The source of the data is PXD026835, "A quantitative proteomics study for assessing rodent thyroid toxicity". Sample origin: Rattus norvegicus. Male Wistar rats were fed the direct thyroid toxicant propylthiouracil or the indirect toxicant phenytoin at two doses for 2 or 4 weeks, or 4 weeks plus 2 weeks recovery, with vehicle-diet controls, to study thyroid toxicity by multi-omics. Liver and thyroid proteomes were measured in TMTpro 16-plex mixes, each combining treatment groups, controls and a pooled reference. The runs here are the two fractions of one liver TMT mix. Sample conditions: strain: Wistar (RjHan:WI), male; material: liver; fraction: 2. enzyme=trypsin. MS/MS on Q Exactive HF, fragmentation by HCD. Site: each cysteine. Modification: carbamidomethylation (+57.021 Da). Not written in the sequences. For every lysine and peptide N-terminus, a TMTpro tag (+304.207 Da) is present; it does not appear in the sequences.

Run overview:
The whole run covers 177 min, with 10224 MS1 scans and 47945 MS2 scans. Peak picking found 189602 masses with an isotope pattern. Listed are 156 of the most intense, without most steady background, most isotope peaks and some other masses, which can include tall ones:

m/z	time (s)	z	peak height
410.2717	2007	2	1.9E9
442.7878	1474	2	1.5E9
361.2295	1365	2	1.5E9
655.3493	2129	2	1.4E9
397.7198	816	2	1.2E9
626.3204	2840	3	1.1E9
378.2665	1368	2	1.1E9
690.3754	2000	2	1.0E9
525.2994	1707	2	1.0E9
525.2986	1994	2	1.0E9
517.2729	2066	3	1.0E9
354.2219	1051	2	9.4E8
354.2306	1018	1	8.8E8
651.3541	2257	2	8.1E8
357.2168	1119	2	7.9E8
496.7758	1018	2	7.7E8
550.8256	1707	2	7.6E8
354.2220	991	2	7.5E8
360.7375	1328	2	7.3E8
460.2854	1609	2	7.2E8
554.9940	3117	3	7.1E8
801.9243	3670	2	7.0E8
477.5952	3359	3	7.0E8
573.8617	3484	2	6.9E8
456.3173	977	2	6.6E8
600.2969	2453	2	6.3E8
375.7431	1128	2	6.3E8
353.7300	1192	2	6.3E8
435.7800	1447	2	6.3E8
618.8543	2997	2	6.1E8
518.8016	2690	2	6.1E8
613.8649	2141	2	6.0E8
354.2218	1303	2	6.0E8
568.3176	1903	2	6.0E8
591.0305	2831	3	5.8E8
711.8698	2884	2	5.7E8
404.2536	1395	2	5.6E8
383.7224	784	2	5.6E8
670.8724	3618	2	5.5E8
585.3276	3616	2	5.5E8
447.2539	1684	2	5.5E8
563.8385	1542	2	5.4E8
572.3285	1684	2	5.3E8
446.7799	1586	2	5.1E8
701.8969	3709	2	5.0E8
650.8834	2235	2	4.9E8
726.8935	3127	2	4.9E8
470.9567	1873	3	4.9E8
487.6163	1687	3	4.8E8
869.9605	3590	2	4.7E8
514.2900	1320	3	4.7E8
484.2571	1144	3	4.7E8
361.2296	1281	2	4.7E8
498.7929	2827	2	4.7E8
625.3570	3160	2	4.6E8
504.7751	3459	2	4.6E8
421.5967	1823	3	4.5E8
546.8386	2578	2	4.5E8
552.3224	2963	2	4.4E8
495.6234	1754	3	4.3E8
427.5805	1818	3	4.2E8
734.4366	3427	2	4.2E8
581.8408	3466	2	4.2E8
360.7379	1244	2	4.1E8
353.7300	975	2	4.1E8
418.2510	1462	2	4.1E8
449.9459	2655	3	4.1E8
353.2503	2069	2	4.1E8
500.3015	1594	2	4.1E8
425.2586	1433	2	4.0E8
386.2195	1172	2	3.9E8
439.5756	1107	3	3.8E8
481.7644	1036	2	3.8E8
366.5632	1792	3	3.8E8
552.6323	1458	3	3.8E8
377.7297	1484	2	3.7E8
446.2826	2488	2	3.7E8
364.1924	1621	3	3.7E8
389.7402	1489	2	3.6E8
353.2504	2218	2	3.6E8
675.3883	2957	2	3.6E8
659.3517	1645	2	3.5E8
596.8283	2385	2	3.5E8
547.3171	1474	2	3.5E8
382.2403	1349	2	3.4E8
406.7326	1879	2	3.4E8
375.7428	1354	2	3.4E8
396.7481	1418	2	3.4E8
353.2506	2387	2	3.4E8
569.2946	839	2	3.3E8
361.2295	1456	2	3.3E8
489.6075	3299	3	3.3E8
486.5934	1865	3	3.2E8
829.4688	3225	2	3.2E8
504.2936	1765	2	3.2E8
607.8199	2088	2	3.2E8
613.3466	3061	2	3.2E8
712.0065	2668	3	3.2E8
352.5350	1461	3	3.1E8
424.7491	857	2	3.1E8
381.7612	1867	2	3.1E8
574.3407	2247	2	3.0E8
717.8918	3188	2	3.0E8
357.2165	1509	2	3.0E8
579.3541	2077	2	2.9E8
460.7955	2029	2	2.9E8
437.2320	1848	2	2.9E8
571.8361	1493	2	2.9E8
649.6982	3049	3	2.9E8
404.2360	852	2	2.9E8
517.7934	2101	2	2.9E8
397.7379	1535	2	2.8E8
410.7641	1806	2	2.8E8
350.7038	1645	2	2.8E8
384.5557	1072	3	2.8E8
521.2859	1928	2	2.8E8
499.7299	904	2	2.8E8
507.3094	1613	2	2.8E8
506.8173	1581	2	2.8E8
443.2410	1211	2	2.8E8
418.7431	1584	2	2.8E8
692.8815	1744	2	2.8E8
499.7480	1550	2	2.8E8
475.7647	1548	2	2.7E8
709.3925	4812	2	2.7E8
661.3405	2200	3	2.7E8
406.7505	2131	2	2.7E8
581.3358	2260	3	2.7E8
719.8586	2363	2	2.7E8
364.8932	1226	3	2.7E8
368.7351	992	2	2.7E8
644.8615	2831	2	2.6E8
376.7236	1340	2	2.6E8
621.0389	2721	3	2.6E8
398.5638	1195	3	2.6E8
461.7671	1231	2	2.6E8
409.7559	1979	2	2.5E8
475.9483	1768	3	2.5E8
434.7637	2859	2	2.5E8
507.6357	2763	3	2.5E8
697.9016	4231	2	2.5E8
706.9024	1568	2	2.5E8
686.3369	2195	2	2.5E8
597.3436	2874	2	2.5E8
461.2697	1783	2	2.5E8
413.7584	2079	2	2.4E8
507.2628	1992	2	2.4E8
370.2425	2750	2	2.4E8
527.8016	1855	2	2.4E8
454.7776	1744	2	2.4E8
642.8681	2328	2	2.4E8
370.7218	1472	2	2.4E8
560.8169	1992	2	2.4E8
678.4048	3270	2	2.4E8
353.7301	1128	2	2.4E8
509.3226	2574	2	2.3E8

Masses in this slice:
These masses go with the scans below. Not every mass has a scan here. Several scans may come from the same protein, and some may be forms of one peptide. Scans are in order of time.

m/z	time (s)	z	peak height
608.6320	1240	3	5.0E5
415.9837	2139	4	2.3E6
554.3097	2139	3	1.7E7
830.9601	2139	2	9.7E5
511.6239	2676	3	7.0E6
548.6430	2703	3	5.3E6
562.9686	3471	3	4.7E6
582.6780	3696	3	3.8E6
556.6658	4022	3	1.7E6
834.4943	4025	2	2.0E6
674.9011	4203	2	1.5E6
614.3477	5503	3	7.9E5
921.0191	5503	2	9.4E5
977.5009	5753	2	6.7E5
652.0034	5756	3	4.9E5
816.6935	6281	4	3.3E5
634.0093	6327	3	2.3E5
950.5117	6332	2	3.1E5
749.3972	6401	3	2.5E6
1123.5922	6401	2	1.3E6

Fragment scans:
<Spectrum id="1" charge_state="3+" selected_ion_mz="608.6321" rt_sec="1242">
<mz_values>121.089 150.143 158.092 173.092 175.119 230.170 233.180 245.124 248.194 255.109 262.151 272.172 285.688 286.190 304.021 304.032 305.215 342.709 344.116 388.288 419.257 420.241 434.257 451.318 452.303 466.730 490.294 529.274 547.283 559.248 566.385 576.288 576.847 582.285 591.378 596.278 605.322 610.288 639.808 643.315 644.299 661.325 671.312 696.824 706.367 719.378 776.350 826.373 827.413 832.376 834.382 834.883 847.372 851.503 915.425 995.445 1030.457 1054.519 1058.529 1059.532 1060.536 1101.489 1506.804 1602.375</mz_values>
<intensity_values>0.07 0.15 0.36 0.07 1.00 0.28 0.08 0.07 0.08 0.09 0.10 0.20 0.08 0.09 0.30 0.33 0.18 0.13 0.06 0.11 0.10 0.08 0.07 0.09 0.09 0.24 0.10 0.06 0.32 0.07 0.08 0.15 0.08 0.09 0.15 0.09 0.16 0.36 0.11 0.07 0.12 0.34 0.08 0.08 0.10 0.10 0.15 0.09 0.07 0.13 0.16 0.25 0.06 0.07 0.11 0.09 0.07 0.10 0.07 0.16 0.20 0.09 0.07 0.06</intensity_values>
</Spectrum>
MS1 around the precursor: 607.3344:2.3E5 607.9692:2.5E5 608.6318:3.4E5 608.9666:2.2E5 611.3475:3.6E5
What each peak is: 175.119 [y1 +R] | 262.151 [y2 +S] | 547.283 [y5 +PST] | 661.325 [y6 +N] | 776.350 [y7 +D] | 466.730 [y8 2+ +R] | 610.288 [y11 2+ +TAD] | 419.257 [b1 +N] | 490.294 [b2 +A] | 605.322 [b3 +D] | 706.367 [b4 +T] | 582.285 [b8 2+] | 158.092 [y1-NH3] | 245.124 [y2-NH3] | 529.274 [y5-H2O] | 643.315 [y6-H2O] | 644.299 [y6-NH3] | 915.425 [y8-NH3] | 1030.457 [y9-NH3] | 1101.489 [y10-NH3] | 173.092 [int(TA)] | 305.215 [cleaved tag]
Top hit: NADTADRDNPSTSR
Confidence in the match: firm
From: UDP-N-acetylhexosamine pyrophosphorylase-like protein 1 (Uap1l1, B5DEH4)

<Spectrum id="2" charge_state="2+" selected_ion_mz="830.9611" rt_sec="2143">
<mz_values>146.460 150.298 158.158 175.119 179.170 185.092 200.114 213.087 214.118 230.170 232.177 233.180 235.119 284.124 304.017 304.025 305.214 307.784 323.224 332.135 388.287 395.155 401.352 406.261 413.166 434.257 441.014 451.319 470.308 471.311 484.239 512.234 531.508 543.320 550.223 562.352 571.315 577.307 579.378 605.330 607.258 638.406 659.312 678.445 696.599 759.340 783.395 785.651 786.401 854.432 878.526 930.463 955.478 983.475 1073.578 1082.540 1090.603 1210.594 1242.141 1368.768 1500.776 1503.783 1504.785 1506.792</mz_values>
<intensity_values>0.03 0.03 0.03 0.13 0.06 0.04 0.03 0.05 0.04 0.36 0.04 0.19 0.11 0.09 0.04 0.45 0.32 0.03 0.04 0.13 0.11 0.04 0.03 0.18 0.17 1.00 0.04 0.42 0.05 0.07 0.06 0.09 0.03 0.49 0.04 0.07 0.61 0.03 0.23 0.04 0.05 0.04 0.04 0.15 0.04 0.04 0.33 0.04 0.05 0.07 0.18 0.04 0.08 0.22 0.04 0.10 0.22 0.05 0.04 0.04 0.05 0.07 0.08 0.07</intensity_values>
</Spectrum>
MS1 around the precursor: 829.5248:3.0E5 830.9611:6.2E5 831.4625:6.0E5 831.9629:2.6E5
What each peak is: 451.319 [y1 +K] | 579.378 [y2 +Q] | 678.445 [y3 +V] | 878.526 [y5 +AE] | 1090.603 [y7 +PD] | 434.257 [b1 +E] | 571.315 [b2 +H] | 783.395 [b4 +PD] | 854.432 [b5 +A] | 983.475 [b6 +E] | 1082.540 [b7 +V] | 1210.594 [b8 +Q] | 562.352 [y2-NH3] | 1073.578 [y7-NH3] | 605.330 [y8-H2O 2+] | 406.261 [a1] | 543.320 [a2] | 955.478 [a6] | 185.092 [int(PD-CO)] | 213.087 [int(PD)] | 235.119 [int(HP)] | 284.124 [int(PDA)] | 413.166 [int(PDAE)] | 512.234 [int(PDAEV)] | 305.214 [cleaved tag]
Top hit: EHPDAEVQK
Confidence in the match: firm
From: Thiopurine S-methyltransferase (Tpmt, Q9Z0T0)

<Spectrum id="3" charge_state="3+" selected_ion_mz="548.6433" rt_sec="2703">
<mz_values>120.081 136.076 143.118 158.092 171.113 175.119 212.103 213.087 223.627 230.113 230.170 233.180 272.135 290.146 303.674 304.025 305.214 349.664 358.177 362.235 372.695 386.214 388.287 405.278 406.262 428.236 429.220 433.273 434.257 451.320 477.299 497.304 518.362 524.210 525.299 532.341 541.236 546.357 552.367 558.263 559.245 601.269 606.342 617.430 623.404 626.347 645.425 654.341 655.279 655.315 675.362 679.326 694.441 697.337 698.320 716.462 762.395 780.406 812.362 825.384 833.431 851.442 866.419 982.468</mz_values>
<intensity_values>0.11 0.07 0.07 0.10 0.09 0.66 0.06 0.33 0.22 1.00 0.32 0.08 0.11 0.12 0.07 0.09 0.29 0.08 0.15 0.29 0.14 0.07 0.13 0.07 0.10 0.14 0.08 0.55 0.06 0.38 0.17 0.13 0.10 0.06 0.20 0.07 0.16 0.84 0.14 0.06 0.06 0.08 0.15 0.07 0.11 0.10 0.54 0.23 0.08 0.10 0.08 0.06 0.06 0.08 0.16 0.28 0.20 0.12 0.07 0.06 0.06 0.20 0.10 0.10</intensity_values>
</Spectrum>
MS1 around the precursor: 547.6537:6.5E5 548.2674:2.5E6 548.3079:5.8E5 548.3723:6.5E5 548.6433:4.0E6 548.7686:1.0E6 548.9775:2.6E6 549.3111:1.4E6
What each peak is: 175.119 [y1 +R] | 290.146 [y2 +D] | 223.627 [y3 2+ +R] | 358.177 [y6 2+ +PGD] | 362.235 [b1 +G] | 433.273 [b2 +A] | 546.357 [b3 +L] | 645.425 [b4 +V] | 716.462 [b5 +A] | 158.092 [y1-NH3] | 272.135 [y2-H2O] | 428.236 [y3-H2O] | 429.220 [y3-NH3] | 601.269 [y5-NH3] | 697.337 [y6-H2O] | 698.320 [y6-NH3] | 349.664 [y6-NH3 2+] | 812.362 [y7-NH3] | 982.468 [y9-NH3] | 405.278 [a2] | 518.362 [a3] | 617.430 [a4] | 143.118 [int(VA-CO)] | 171.113 [int(VA)] | 212.103 [int(NP)] | 541.236 [int(PGDRD)] | 305.214 [cleaved tag]
Top hit: GALVAVNPGDRDR
Confidence in the match: firm
From: Thiopurine S-methyltransferase (Tpmt, Q9Z0T0)

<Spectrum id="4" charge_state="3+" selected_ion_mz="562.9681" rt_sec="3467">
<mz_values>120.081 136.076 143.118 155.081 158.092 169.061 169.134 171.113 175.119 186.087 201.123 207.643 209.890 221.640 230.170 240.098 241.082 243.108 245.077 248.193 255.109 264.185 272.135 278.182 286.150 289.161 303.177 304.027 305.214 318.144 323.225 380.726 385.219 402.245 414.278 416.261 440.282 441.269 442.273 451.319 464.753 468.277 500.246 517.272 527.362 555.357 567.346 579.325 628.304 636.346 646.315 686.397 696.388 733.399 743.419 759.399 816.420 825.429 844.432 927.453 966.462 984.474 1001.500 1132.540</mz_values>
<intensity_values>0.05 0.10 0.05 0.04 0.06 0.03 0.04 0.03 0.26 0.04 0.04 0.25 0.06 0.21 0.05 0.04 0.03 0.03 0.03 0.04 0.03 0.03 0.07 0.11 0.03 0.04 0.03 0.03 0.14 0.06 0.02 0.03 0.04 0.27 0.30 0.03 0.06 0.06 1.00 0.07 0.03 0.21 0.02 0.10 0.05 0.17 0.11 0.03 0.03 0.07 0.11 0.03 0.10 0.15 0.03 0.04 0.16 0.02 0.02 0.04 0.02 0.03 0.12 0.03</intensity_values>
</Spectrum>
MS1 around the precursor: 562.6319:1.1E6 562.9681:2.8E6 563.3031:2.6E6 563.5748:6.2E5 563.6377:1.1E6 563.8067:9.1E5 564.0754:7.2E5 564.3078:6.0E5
What each peak is: 175.119 [y1 +R] | 289.161 [y2 +N] | 402.245 [y3 +L] | 517.272 [y4 +D] | 646.315 [y5 +E] | 759.399 [y6 +L] | 816.420 [y7 +G] | 1001.500 [y9 +GQ] | 1132.540 [y10 +M] | 442.273 [b1 +H] | 221.640 [b1 2+] | 555.357 [b2 +L] | 278.182 [b2 2+] | 686.397 [b3 +M] | 743.419 [b4 +G] | 464.753 [b6 2+ +QG] | 158.092 [y1-NH3] | 272.135 [y2-NH3] | 385.219 [y3-NH3] | 500.246 [y4-NH3] | 628.304 [y5-H2O] | 927.453 [y8-NH3] | 984.474 [y9-NH3] | 414.278 [a1] | 527.362 [a2] | 143.118 [int(GL-CO)] | 171.113 [int(GL)] | 186.087 [int(GQ)] | 243.108 [int(GQG)] | 245.077 [int(ED)] | 305.214 [cleaved tag]
Top hit: HLMGQGLEDLNR
Confidence in the match: firm
From: Cytochrome P450 family 8 subfamily B member 1 (Cyp8b1, G3V8J2)

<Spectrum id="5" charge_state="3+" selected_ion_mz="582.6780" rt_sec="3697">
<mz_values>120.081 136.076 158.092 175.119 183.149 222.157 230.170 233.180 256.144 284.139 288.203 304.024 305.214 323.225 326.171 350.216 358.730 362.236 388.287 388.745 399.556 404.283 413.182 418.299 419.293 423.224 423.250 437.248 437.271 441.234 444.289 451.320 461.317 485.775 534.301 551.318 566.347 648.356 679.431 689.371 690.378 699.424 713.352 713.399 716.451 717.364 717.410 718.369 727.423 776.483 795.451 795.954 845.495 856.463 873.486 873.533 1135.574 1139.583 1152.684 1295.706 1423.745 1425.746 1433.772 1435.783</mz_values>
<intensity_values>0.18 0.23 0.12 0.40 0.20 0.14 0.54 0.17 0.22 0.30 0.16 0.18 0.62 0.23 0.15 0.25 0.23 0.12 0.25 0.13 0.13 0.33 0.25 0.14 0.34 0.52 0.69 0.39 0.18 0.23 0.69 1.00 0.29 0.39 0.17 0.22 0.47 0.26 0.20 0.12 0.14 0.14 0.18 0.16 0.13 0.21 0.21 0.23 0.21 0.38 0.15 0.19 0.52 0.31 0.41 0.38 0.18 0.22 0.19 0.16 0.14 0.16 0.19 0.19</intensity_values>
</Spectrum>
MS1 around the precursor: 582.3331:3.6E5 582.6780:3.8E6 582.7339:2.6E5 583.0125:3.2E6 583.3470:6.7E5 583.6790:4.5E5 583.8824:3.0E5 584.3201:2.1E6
What each peak is: 451.320 [y1 +K] | 566.347 [y2 +D] | 679.431 [y3 +L] | 776.483 [y4 +P] | 388.745 [y4 2+] | 873.533 [y5 +P] | 437.271 [y5 2+] | 461.317 [b1 +R] | 873.486 [b4 +PWE] | 437.248 [b4 2+] | 485.775 [b5 2+ +P] | 534.301 [b6 2+ +P] | 1295.706 [b8 +LD] | 648.356 [b8 2+] | 727.423 [b3-NH3] | 856.463 [b4-NH3] | 716.451 [a3] | 845.495 [a4] | 326.171 [int(PLD)] | 413.182 [int(PWE)] | 423.224 [int(PPLD)] | 305.214 [cleaved tag]
Top hit: RPWEPPLDK
Confidence in the match: firm
From: Cytochrome P450 family 8 subfamily B member 1 (Cyp8b1, G3V8J2)

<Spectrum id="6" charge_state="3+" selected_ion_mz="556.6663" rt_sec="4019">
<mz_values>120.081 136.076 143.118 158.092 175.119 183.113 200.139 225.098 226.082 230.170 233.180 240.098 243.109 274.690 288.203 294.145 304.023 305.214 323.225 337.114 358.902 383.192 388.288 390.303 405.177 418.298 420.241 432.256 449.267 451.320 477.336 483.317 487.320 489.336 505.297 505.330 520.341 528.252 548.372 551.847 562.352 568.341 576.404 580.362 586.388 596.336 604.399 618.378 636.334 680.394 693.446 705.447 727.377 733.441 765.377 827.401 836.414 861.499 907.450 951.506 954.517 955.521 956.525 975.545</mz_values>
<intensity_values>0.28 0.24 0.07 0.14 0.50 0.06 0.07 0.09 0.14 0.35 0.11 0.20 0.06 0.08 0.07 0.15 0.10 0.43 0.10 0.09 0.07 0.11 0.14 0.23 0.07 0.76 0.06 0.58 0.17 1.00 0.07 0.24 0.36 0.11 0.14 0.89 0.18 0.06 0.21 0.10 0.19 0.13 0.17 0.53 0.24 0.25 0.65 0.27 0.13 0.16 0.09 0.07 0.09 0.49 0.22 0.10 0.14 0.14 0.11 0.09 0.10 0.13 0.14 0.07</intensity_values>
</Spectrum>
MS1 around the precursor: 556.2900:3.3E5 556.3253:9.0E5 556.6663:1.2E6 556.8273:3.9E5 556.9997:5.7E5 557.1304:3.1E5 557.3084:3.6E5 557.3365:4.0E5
What each peak is: 451.320 [y1 +K] | 580.362 [y2 +E] | 693.446 [y3 +L] | 418.298 [b1 +L] | 505.330 [b2 +S] | 604.399 [b3 +V] | 733.441 [b4 +E] | 861.499 [b5 +Q] | 975.545 [b6 +N] | 562.352 [y2-H2O] | 487.320 [b2-H2O] | 586.388 [b3-H2O] | 390.303 [a1] | 477.336 [a2] | 576.404 [a3] | 705.447 [a4] | 243.109 [int(QN)] | 305.214 [cleaved tag]
Top hit: LSVEQNLEK
Confidence in the match: firm
From: Cytochrome P450 family 8 subfamily B member 1 (Cyp8b1, G3V8J2)

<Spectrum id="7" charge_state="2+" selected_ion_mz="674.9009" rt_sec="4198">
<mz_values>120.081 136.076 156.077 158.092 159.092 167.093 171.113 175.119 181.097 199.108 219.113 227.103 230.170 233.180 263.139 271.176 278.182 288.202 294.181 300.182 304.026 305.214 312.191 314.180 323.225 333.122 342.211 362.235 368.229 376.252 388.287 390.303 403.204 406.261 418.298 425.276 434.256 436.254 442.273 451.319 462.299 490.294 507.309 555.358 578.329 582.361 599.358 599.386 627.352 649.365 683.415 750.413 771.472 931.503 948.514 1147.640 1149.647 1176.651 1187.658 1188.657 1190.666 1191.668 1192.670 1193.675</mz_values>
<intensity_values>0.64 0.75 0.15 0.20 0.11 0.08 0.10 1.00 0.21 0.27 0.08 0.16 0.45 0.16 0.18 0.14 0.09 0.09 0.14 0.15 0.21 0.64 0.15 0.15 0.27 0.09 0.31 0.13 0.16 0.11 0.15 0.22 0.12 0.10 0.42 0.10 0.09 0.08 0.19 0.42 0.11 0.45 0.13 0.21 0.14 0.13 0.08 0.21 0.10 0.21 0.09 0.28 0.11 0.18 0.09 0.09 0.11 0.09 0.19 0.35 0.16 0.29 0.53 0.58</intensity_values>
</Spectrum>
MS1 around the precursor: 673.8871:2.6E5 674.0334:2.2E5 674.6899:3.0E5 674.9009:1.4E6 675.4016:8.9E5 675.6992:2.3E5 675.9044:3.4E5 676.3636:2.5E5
What each peak is: 175.119 [y1 +R] | 288.202 [y2 +L] | 599.386 [y5 +PTL] | 771.472 [y7 +AT] | 931.503 [y8 +C] | 418.298 [b1 +L] | 578.329 [b2 +C] | 649.365 [b3 +A] | 750.413 [b4 +T] | 948.514 [b6 +PT] | 158.092 [y1-NH3] | 271.176 [y2-NH3] | 582.361 [y5-NH3] | 683.415 [y6-NH3] | 342.211 [y6-NH3 2+] | 390.303 [a1] | 294.181 [int(PTL-H2O)] | 312.191 [int(PTL)] | 333.122 [int(CAT)] | 425.276 [int(PTLL)] | 305.214 [cleaved tag]
Top hit: LCATPTLLR
Confidence in the match: firm
From: Cytochrome P450 family 8 subfamily B member 1 (Cyp8b1, G3V8J2)

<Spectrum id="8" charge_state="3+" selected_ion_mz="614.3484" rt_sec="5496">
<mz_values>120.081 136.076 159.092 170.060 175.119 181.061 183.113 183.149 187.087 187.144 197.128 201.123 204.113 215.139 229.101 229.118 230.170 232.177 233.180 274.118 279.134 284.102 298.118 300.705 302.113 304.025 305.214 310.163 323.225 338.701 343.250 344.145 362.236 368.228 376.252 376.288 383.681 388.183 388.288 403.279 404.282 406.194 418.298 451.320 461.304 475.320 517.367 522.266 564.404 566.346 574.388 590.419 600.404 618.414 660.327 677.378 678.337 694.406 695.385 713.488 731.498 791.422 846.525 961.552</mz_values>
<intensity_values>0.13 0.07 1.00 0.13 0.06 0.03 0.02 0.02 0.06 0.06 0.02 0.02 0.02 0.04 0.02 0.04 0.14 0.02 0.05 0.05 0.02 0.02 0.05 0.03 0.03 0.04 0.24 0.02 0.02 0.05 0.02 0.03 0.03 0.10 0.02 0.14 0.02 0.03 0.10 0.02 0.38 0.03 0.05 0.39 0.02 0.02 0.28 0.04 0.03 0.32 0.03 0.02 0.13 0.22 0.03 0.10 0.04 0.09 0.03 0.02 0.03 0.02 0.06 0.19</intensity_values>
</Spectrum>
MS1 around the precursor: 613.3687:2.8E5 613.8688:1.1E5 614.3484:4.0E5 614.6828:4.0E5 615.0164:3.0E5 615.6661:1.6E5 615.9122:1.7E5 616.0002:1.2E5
What each peak is: 451.320 [y1 +K] | 566.346 [y2 +D] | 694.406 [y3 +Q] | 404.282 [b1 +V] | 517.367 [b2 +L] | 618.414 [b3 +T] | 731.498 [b4 +L] | 846.525 [b5 +D] | 961.552 [b6 +D] | 677.378 [y3-NH3] | 338.701 [y3-H2O 2+] | 600.404 [b3-H2O] | 713.488 [b4-H2O] | 376.288 [a1] | 590.419 [a3] | 187.144 [int(LT-CO)] | 197.128 [int(LT-H2O)] | 201.123 [int(LD-CO)] | 215.139 [int(LT)] | 229.118 [int(LD)] | 274.118 [int(DW-CO)] | 302.113 [int(DW)] | 344.145 [int(LDD)] | 159.092 [imm. W] | 305.214 [cleaved tag]
Top hit: VLTLDDWQDK
Confidence in the match: firm
From: Thiopurine S-methyltransferase (Tpmt, Q9Z0T0)

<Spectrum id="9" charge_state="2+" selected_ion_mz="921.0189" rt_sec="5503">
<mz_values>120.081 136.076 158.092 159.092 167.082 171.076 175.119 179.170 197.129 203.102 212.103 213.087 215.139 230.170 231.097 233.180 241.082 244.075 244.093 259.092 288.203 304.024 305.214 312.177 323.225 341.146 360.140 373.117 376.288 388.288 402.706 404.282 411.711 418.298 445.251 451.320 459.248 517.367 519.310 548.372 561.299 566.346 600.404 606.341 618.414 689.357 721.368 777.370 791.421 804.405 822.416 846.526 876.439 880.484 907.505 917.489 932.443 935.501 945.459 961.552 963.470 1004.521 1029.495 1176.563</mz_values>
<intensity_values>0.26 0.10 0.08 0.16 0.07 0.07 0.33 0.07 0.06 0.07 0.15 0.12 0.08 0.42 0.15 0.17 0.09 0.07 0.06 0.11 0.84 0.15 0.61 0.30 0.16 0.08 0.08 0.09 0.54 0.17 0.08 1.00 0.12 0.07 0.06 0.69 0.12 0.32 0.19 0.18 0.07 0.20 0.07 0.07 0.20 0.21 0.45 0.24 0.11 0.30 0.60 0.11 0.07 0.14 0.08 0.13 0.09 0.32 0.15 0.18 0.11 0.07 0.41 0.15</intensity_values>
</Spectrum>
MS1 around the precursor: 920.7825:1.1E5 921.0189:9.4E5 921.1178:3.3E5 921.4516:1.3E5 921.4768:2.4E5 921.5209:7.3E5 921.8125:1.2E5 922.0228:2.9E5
Same neutral mass as scan 8, at another charge and at about the same time. Recurring here: that scan's b1, b2, b3, b5, b6, y1 and y2.
What each peak is: 451.320 [y1 +K] | 566.346 [y2 +D] | 880.484 [y4 +WQ] | 404.282 [b1 +V] | 517.367 [b2 +L] | 618.414 [b3 +T] | 846.526 [b5 +LD] | 961.552 [b6 +D] | 600.404 [b3-H2O] | 376.288 [a1] | 159.092 [imm. W] | 305.214 [cleaved tag]
Top hit: VLTLDDWQDK
Confidence in the match: firm
From: Thiopurine S-methyltransferase (Tpmt, Q9Z0T0)

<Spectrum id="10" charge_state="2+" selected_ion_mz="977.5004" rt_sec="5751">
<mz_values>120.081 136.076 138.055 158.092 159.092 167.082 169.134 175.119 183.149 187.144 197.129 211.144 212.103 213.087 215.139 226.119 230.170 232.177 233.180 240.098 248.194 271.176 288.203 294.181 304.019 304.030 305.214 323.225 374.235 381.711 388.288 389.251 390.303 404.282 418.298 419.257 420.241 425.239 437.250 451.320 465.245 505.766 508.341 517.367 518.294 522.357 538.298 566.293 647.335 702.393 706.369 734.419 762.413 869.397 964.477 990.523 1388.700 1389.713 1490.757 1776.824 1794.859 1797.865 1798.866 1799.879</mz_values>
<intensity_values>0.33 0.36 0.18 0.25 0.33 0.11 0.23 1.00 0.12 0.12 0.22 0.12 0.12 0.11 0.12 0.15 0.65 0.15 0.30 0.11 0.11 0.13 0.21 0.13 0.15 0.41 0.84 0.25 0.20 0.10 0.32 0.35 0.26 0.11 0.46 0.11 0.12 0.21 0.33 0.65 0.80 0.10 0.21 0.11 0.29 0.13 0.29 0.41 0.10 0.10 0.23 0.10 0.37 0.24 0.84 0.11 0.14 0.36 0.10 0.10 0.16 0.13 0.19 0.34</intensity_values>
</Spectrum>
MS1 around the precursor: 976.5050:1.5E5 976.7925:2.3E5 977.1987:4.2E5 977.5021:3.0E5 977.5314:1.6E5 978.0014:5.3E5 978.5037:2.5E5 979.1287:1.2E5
What each peak is: 175.119 [y1 +R] | 288.203 [y2 +L] | 389.251 [y3 +T] | 518.294 [y4 +E] | 647.335 [y5 +E] | 964.477 [y8 +SVM] | 1388.700 [y12] | 465.245 [b1 +C] | 566.293 [b2 +T] | 762.413 [b4 +PV] | 990.523 [b6 +LD] | 158.092 [y1-NH3] | 271.176 [y2-NH3] | 437.250 [a1] | 538.298 [a2] | 734.419 [a4] | 425.239 [int(PVLD)] | 305.214 [cleaved tag]
Top hit: CTPVLDSVMEETLR
Confidence in the match: firm
From: Cytochrome P450 family 8 subfamily B member 1 (Cyp8b1, G3V8J2)

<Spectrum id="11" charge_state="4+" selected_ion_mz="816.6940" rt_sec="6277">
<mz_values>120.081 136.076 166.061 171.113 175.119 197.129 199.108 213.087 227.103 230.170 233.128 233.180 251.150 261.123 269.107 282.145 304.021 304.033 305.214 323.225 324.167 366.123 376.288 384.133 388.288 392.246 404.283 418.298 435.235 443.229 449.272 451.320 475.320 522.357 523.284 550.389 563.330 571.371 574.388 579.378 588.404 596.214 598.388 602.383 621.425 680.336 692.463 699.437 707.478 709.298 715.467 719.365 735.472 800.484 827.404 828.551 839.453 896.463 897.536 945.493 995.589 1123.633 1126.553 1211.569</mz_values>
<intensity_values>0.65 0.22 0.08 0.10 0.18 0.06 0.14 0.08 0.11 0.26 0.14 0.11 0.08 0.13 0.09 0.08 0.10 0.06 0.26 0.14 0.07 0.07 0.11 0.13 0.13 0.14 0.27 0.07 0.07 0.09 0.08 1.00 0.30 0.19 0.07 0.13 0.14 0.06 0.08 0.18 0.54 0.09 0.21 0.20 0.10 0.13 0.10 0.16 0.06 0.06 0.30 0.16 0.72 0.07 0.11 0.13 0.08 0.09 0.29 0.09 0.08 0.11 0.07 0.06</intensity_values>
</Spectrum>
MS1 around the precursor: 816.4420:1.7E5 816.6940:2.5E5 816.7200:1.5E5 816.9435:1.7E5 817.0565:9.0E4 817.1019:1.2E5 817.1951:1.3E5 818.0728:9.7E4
What each peak is: 451.320 [y1 +K] | 598.388 [y2 +F] | 699.437 [y3 +T] | 800.484 [y4 +T] | 897.536 [y5 +P] | 449.272 [y5 2+] | 1123.633 [y7 +PE] | 404.283 [b1 +V] | 475.320 [b2 +A] | 588.404 [b3 +L] | 735.472 [b4 +F] | 995.589 [b6 +PY] | 839.453 [b12 2+] | 945.493 [b14 2+ +PD] | 376.288 [a1] | 707.478 [a4] | 171.113 [int(PT-CO)] | 199.108 [int(PT)] | 213.087 [int(DP)] | 227.103 [int(PE)] | 233.128 [int(PY-CO)] | 251.150 [int(IH)] | 261.123 [int(PY)] | 269.107 [int(HM)] | 324.167 [int(SVH)] | 384.133 [int(HMD)] | 120.081 [imm. F] | 136.076 [imm. Y] | 305.214 [cleaved tag]
Top hit: VALFPYLSVHMDPDIHPEPTTFK at M+1
Confidence in the match: firm
From: Cytochrome P450 family 8 subfamily B member 1 (Cyp8b1, G3V8J2)

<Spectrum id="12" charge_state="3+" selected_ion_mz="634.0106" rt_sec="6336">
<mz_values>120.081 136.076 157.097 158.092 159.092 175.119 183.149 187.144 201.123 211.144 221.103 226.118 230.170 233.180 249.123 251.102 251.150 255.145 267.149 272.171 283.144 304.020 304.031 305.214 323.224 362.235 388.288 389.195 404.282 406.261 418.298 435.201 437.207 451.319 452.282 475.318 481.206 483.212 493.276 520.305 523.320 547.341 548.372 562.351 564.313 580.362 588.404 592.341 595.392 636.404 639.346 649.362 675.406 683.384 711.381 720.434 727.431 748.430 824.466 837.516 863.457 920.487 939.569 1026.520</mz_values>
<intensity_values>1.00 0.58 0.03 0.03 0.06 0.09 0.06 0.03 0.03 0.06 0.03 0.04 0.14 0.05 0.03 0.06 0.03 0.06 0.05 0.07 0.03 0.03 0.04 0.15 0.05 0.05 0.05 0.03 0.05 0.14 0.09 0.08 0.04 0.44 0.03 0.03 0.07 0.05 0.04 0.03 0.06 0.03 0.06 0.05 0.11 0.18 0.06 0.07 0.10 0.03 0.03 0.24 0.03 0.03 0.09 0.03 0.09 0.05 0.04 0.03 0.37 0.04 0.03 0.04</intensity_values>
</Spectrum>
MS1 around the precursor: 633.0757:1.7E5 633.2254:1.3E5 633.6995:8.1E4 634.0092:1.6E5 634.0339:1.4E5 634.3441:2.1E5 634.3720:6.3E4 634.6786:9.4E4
What each peak is: 451.319 [y1 +K] | 580.362 [y2 +E] | 727.431 [y3 +F] | 406.261 [b1 +T] | 592.341 [b2 +W] | 649.362 [b3 +G] | 748.430 [b4 +V] | 863.457 [b5 +D] | 1026.520 [b6 +Y] | 562.351 [y2-H2O] | 720.434 [a4] | 157.097 [int(GV)] | 120.081 [imm. F] | 136.076 [imm. Y] | 159.092 [imm. W] | 305.214 [cleaved tag]
Top hit: TWGVDYFFEK
Confidence in the match: firm
From: Thiopurine S-methyltransferase (Tpmt, Q9Z0T0)

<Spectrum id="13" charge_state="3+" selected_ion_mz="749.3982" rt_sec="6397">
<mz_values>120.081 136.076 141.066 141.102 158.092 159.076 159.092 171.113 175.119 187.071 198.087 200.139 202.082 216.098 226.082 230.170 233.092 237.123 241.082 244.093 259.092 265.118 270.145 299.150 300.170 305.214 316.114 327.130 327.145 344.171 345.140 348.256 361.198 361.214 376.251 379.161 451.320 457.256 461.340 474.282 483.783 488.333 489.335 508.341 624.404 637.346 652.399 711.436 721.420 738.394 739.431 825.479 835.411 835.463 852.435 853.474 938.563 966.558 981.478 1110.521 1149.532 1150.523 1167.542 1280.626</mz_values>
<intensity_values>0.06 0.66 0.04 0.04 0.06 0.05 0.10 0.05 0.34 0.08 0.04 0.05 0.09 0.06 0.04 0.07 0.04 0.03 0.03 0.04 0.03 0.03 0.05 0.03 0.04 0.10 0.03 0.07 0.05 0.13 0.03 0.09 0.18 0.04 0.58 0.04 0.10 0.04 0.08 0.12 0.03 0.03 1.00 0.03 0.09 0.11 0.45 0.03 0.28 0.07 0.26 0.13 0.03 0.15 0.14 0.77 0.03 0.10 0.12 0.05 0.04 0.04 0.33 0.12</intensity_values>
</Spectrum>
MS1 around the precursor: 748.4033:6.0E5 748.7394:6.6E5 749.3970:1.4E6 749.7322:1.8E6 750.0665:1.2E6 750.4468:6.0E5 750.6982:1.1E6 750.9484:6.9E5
What each peak is: 175.119 [y1 +R] | 361.198 [y2 +W] | 474.282 [y3 +L] | 637.346 [y4 +Y] | 738.394 [y5 +T] | 852.435 [y6 +N] | 981.478 [y7 +E] | 1110.521 [y8 +E] | 1167.542 [y9 +G] | 1280.626 [y10 +L] | 376.251 [b1 +A] | 489.335 [b2 +L] | 652.399 [b3 +Y] | 739.431 [b4 +S] | 853.474 [b5 +N] | 966.558 [b6 +I] | 158.092 [y1-NH3] | 344.171 [y2-NH3] | 457.256 [y3-NH3] | 835.411 [y6-NH3] | 1149.532 [y9-H2O] | 1150.523 [y9-NH3] | 721.420 [b4-H2O] | 835.463 [b5-H2O] | 348.256 [a1] | 461.340 [a2] | 624.404 [a3] | 711.436 [a4] | 825.479 [a5] | 938.563 [a6] | 159.076 [int(GE-CO)] | 171.113 [int(LG)] | 187.071 [int(GE)] | 198.087 [int(NT-H2O)] | 202.082 [int(SN)] | 216.098 [int(NT)] | 226.082 [int(EN-H2O)] | 237.123 [int(TY-CO)] | 241.082 [int(EE-H2O)] | 244.093 [int(EN)] | 259.092 [int(EE)] | 265.118 [int(TY)] | 300.170 [int(LW)] | 316.114 [int(GEE)] | 327.130 [int(ENT-H2O)] | 345.140 [int(ENT)] | 379.161 [int(NTY)] | 136.076 [imm. Y] | 159.092 [imm. W] | 305.214 [cleaved tag]
Top hit: ALYSNILGEENTYLWR
Confidence in the match: firm
From: Solute carrier family 25 member 3 (Slc25a3, P16036)

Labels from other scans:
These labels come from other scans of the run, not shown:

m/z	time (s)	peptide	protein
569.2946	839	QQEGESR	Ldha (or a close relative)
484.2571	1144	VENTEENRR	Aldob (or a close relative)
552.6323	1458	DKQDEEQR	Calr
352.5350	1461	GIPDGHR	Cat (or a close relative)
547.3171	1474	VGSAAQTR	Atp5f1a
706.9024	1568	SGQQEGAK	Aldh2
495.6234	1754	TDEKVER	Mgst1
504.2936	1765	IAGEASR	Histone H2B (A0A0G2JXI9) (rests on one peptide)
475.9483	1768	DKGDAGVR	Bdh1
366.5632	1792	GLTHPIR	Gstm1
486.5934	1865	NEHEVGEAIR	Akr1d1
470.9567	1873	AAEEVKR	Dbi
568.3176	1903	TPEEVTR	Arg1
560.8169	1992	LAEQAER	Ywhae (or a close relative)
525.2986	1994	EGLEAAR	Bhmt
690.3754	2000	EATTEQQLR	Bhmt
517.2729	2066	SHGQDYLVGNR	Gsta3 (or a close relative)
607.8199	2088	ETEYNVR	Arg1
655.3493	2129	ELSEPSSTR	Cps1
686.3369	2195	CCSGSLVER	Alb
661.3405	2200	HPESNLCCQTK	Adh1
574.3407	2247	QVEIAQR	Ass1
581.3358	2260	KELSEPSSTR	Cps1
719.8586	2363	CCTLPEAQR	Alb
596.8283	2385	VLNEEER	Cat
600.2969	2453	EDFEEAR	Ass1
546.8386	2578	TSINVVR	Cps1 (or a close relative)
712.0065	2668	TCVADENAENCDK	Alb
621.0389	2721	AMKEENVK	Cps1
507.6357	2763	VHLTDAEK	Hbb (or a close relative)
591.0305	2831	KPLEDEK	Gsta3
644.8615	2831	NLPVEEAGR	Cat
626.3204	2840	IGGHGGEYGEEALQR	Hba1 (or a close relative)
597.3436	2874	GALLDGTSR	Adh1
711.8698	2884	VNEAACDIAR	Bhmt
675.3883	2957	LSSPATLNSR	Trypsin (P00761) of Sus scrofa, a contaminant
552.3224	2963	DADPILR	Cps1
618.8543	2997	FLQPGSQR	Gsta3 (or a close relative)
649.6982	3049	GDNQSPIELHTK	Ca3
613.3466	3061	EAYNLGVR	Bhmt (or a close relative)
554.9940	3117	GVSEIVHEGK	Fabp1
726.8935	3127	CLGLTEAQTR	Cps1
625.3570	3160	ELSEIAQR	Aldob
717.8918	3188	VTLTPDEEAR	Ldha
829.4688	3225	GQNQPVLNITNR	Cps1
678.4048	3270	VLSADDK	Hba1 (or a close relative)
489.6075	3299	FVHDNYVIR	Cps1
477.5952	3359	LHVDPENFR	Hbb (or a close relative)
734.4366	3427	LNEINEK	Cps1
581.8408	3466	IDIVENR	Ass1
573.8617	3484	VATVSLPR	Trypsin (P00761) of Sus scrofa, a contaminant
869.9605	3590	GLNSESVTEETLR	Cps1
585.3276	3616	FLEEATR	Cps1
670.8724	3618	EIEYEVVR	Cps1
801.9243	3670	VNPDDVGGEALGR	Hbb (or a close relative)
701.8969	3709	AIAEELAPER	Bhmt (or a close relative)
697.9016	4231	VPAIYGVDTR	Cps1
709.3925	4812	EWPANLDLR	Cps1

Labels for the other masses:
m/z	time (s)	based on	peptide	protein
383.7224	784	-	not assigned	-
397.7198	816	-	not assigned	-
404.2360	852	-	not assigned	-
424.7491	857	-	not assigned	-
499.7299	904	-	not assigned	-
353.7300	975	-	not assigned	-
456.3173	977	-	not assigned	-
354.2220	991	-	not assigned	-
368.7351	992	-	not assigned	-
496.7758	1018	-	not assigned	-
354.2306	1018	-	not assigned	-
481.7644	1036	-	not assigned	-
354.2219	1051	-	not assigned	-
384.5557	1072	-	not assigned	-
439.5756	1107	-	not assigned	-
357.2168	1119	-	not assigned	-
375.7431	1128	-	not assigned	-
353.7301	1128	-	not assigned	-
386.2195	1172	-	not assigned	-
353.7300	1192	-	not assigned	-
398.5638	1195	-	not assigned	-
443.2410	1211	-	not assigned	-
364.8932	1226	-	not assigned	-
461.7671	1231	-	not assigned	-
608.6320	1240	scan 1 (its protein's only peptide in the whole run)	NADTADRDNPSTSR	Uap1l1 (rests on one peptide)
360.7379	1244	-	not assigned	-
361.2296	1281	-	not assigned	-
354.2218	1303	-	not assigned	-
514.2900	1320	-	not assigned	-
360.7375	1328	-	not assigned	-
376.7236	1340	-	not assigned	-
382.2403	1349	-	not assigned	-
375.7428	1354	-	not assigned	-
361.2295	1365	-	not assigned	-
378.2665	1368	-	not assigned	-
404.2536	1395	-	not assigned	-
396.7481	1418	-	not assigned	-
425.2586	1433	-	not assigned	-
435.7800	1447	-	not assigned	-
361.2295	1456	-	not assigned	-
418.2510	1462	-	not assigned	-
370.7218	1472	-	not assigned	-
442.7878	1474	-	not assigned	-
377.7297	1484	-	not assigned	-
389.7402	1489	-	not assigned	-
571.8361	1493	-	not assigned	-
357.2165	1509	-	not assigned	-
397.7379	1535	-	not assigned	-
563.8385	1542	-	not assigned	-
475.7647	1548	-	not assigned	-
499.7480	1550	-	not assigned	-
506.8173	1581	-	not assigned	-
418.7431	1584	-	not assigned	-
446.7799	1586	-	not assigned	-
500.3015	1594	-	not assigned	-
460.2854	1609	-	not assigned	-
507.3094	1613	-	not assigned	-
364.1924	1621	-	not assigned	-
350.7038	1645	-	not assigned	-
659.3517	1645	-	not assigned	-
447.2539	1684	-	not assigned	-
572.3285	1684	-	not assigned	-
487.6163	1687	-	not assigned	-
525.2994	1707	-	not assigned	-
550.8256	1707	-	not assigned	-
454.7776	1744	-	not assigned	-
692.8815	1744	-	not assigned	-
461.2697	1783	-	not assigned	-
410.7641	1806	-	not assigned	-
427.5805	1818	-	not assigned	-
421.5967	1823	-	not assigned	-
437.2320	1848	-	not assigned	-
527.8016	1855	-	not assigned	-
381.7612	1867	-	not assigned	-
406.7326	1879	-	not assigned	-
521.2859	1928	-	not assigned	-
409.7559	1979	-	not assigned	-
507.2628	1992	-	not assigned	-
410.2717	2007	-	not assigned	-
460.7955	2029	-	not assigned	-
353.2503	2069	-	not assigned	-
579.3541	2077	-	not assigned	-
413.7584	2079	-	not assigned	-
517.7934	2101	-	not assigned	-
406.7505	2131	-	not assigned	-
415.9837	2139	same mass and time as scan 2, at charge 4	EHPDAEVQK	Tpmt
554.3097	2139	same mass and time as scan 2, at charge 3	EHPDAEVQK	Tpmt
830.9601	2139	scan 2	EHPDAEVQK	Tpmt
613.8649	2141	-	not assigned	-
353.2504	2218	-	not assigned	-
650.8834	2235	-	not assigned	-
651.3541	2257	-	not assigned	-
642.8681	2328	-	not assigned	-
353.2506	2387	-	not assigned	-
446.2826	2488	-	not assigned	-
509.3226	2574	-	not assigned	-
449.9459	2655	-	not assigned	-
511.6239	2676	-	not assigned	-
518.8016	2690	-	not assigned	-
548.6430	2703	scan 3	GALVAVNPGDRDR	Tpmt
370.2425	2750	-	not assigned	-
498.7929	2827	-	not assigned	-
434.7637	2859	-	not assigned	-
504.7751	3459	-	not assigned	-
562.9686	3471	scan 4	HLMGQGLEDLNR	Cyp8b1
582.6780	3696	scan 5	RPWEPPLDK	Cyp8b1
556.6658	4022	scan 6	LSVEQNLEK	Cyp8b1
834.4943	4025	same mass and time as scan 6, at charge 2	LSVEQNLEK	Cyp8b1
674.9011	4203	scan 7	LCATPTLLR	Cyp8b1
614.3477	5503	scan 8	VLTLDDWQDK	Tpmt
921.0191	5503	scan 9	VLTLDDWQDK	Tpmt
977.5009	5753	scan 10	CTPVLDSVMEETLR	Cyp8b1
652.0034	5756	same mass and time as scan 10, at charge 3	CTPVLDSVMEETLR	Cyp8b1
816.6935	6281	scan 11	VALFPYLSVHMDPDIHPEPTTFK at M+1	Cyp8b1
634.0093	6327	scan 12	TWGVDYFFEK	Tpmt
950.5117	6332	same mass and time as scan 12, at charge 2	TWGVDYFFEK	Tpmt
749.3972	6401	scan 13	ALYSNILGEENTYLWR	Slc25a3
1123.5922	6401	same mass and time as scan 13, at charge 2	ALYSNILGEENTYLWR	Slc25a3

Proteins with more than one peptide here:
- Scans 2, 3, 8, 9 and 12: 4 peptides of Thiopurine S-methyltransferase (Tpmt, Q9Z0T0). These scans cover residues 7-15, 18-27, 148-160 and 224-233 of its 240 residues.
- Scans 4, 5, 6, 7, 10 and 11: 6 peptides of Cytochrome P450 family 8 subfamily B member 1 (Cyp8b1, G3V8J2). These scans cover residues 27-35, 128-139, 238-246, 334-356 and 380-402 of its 551 residues.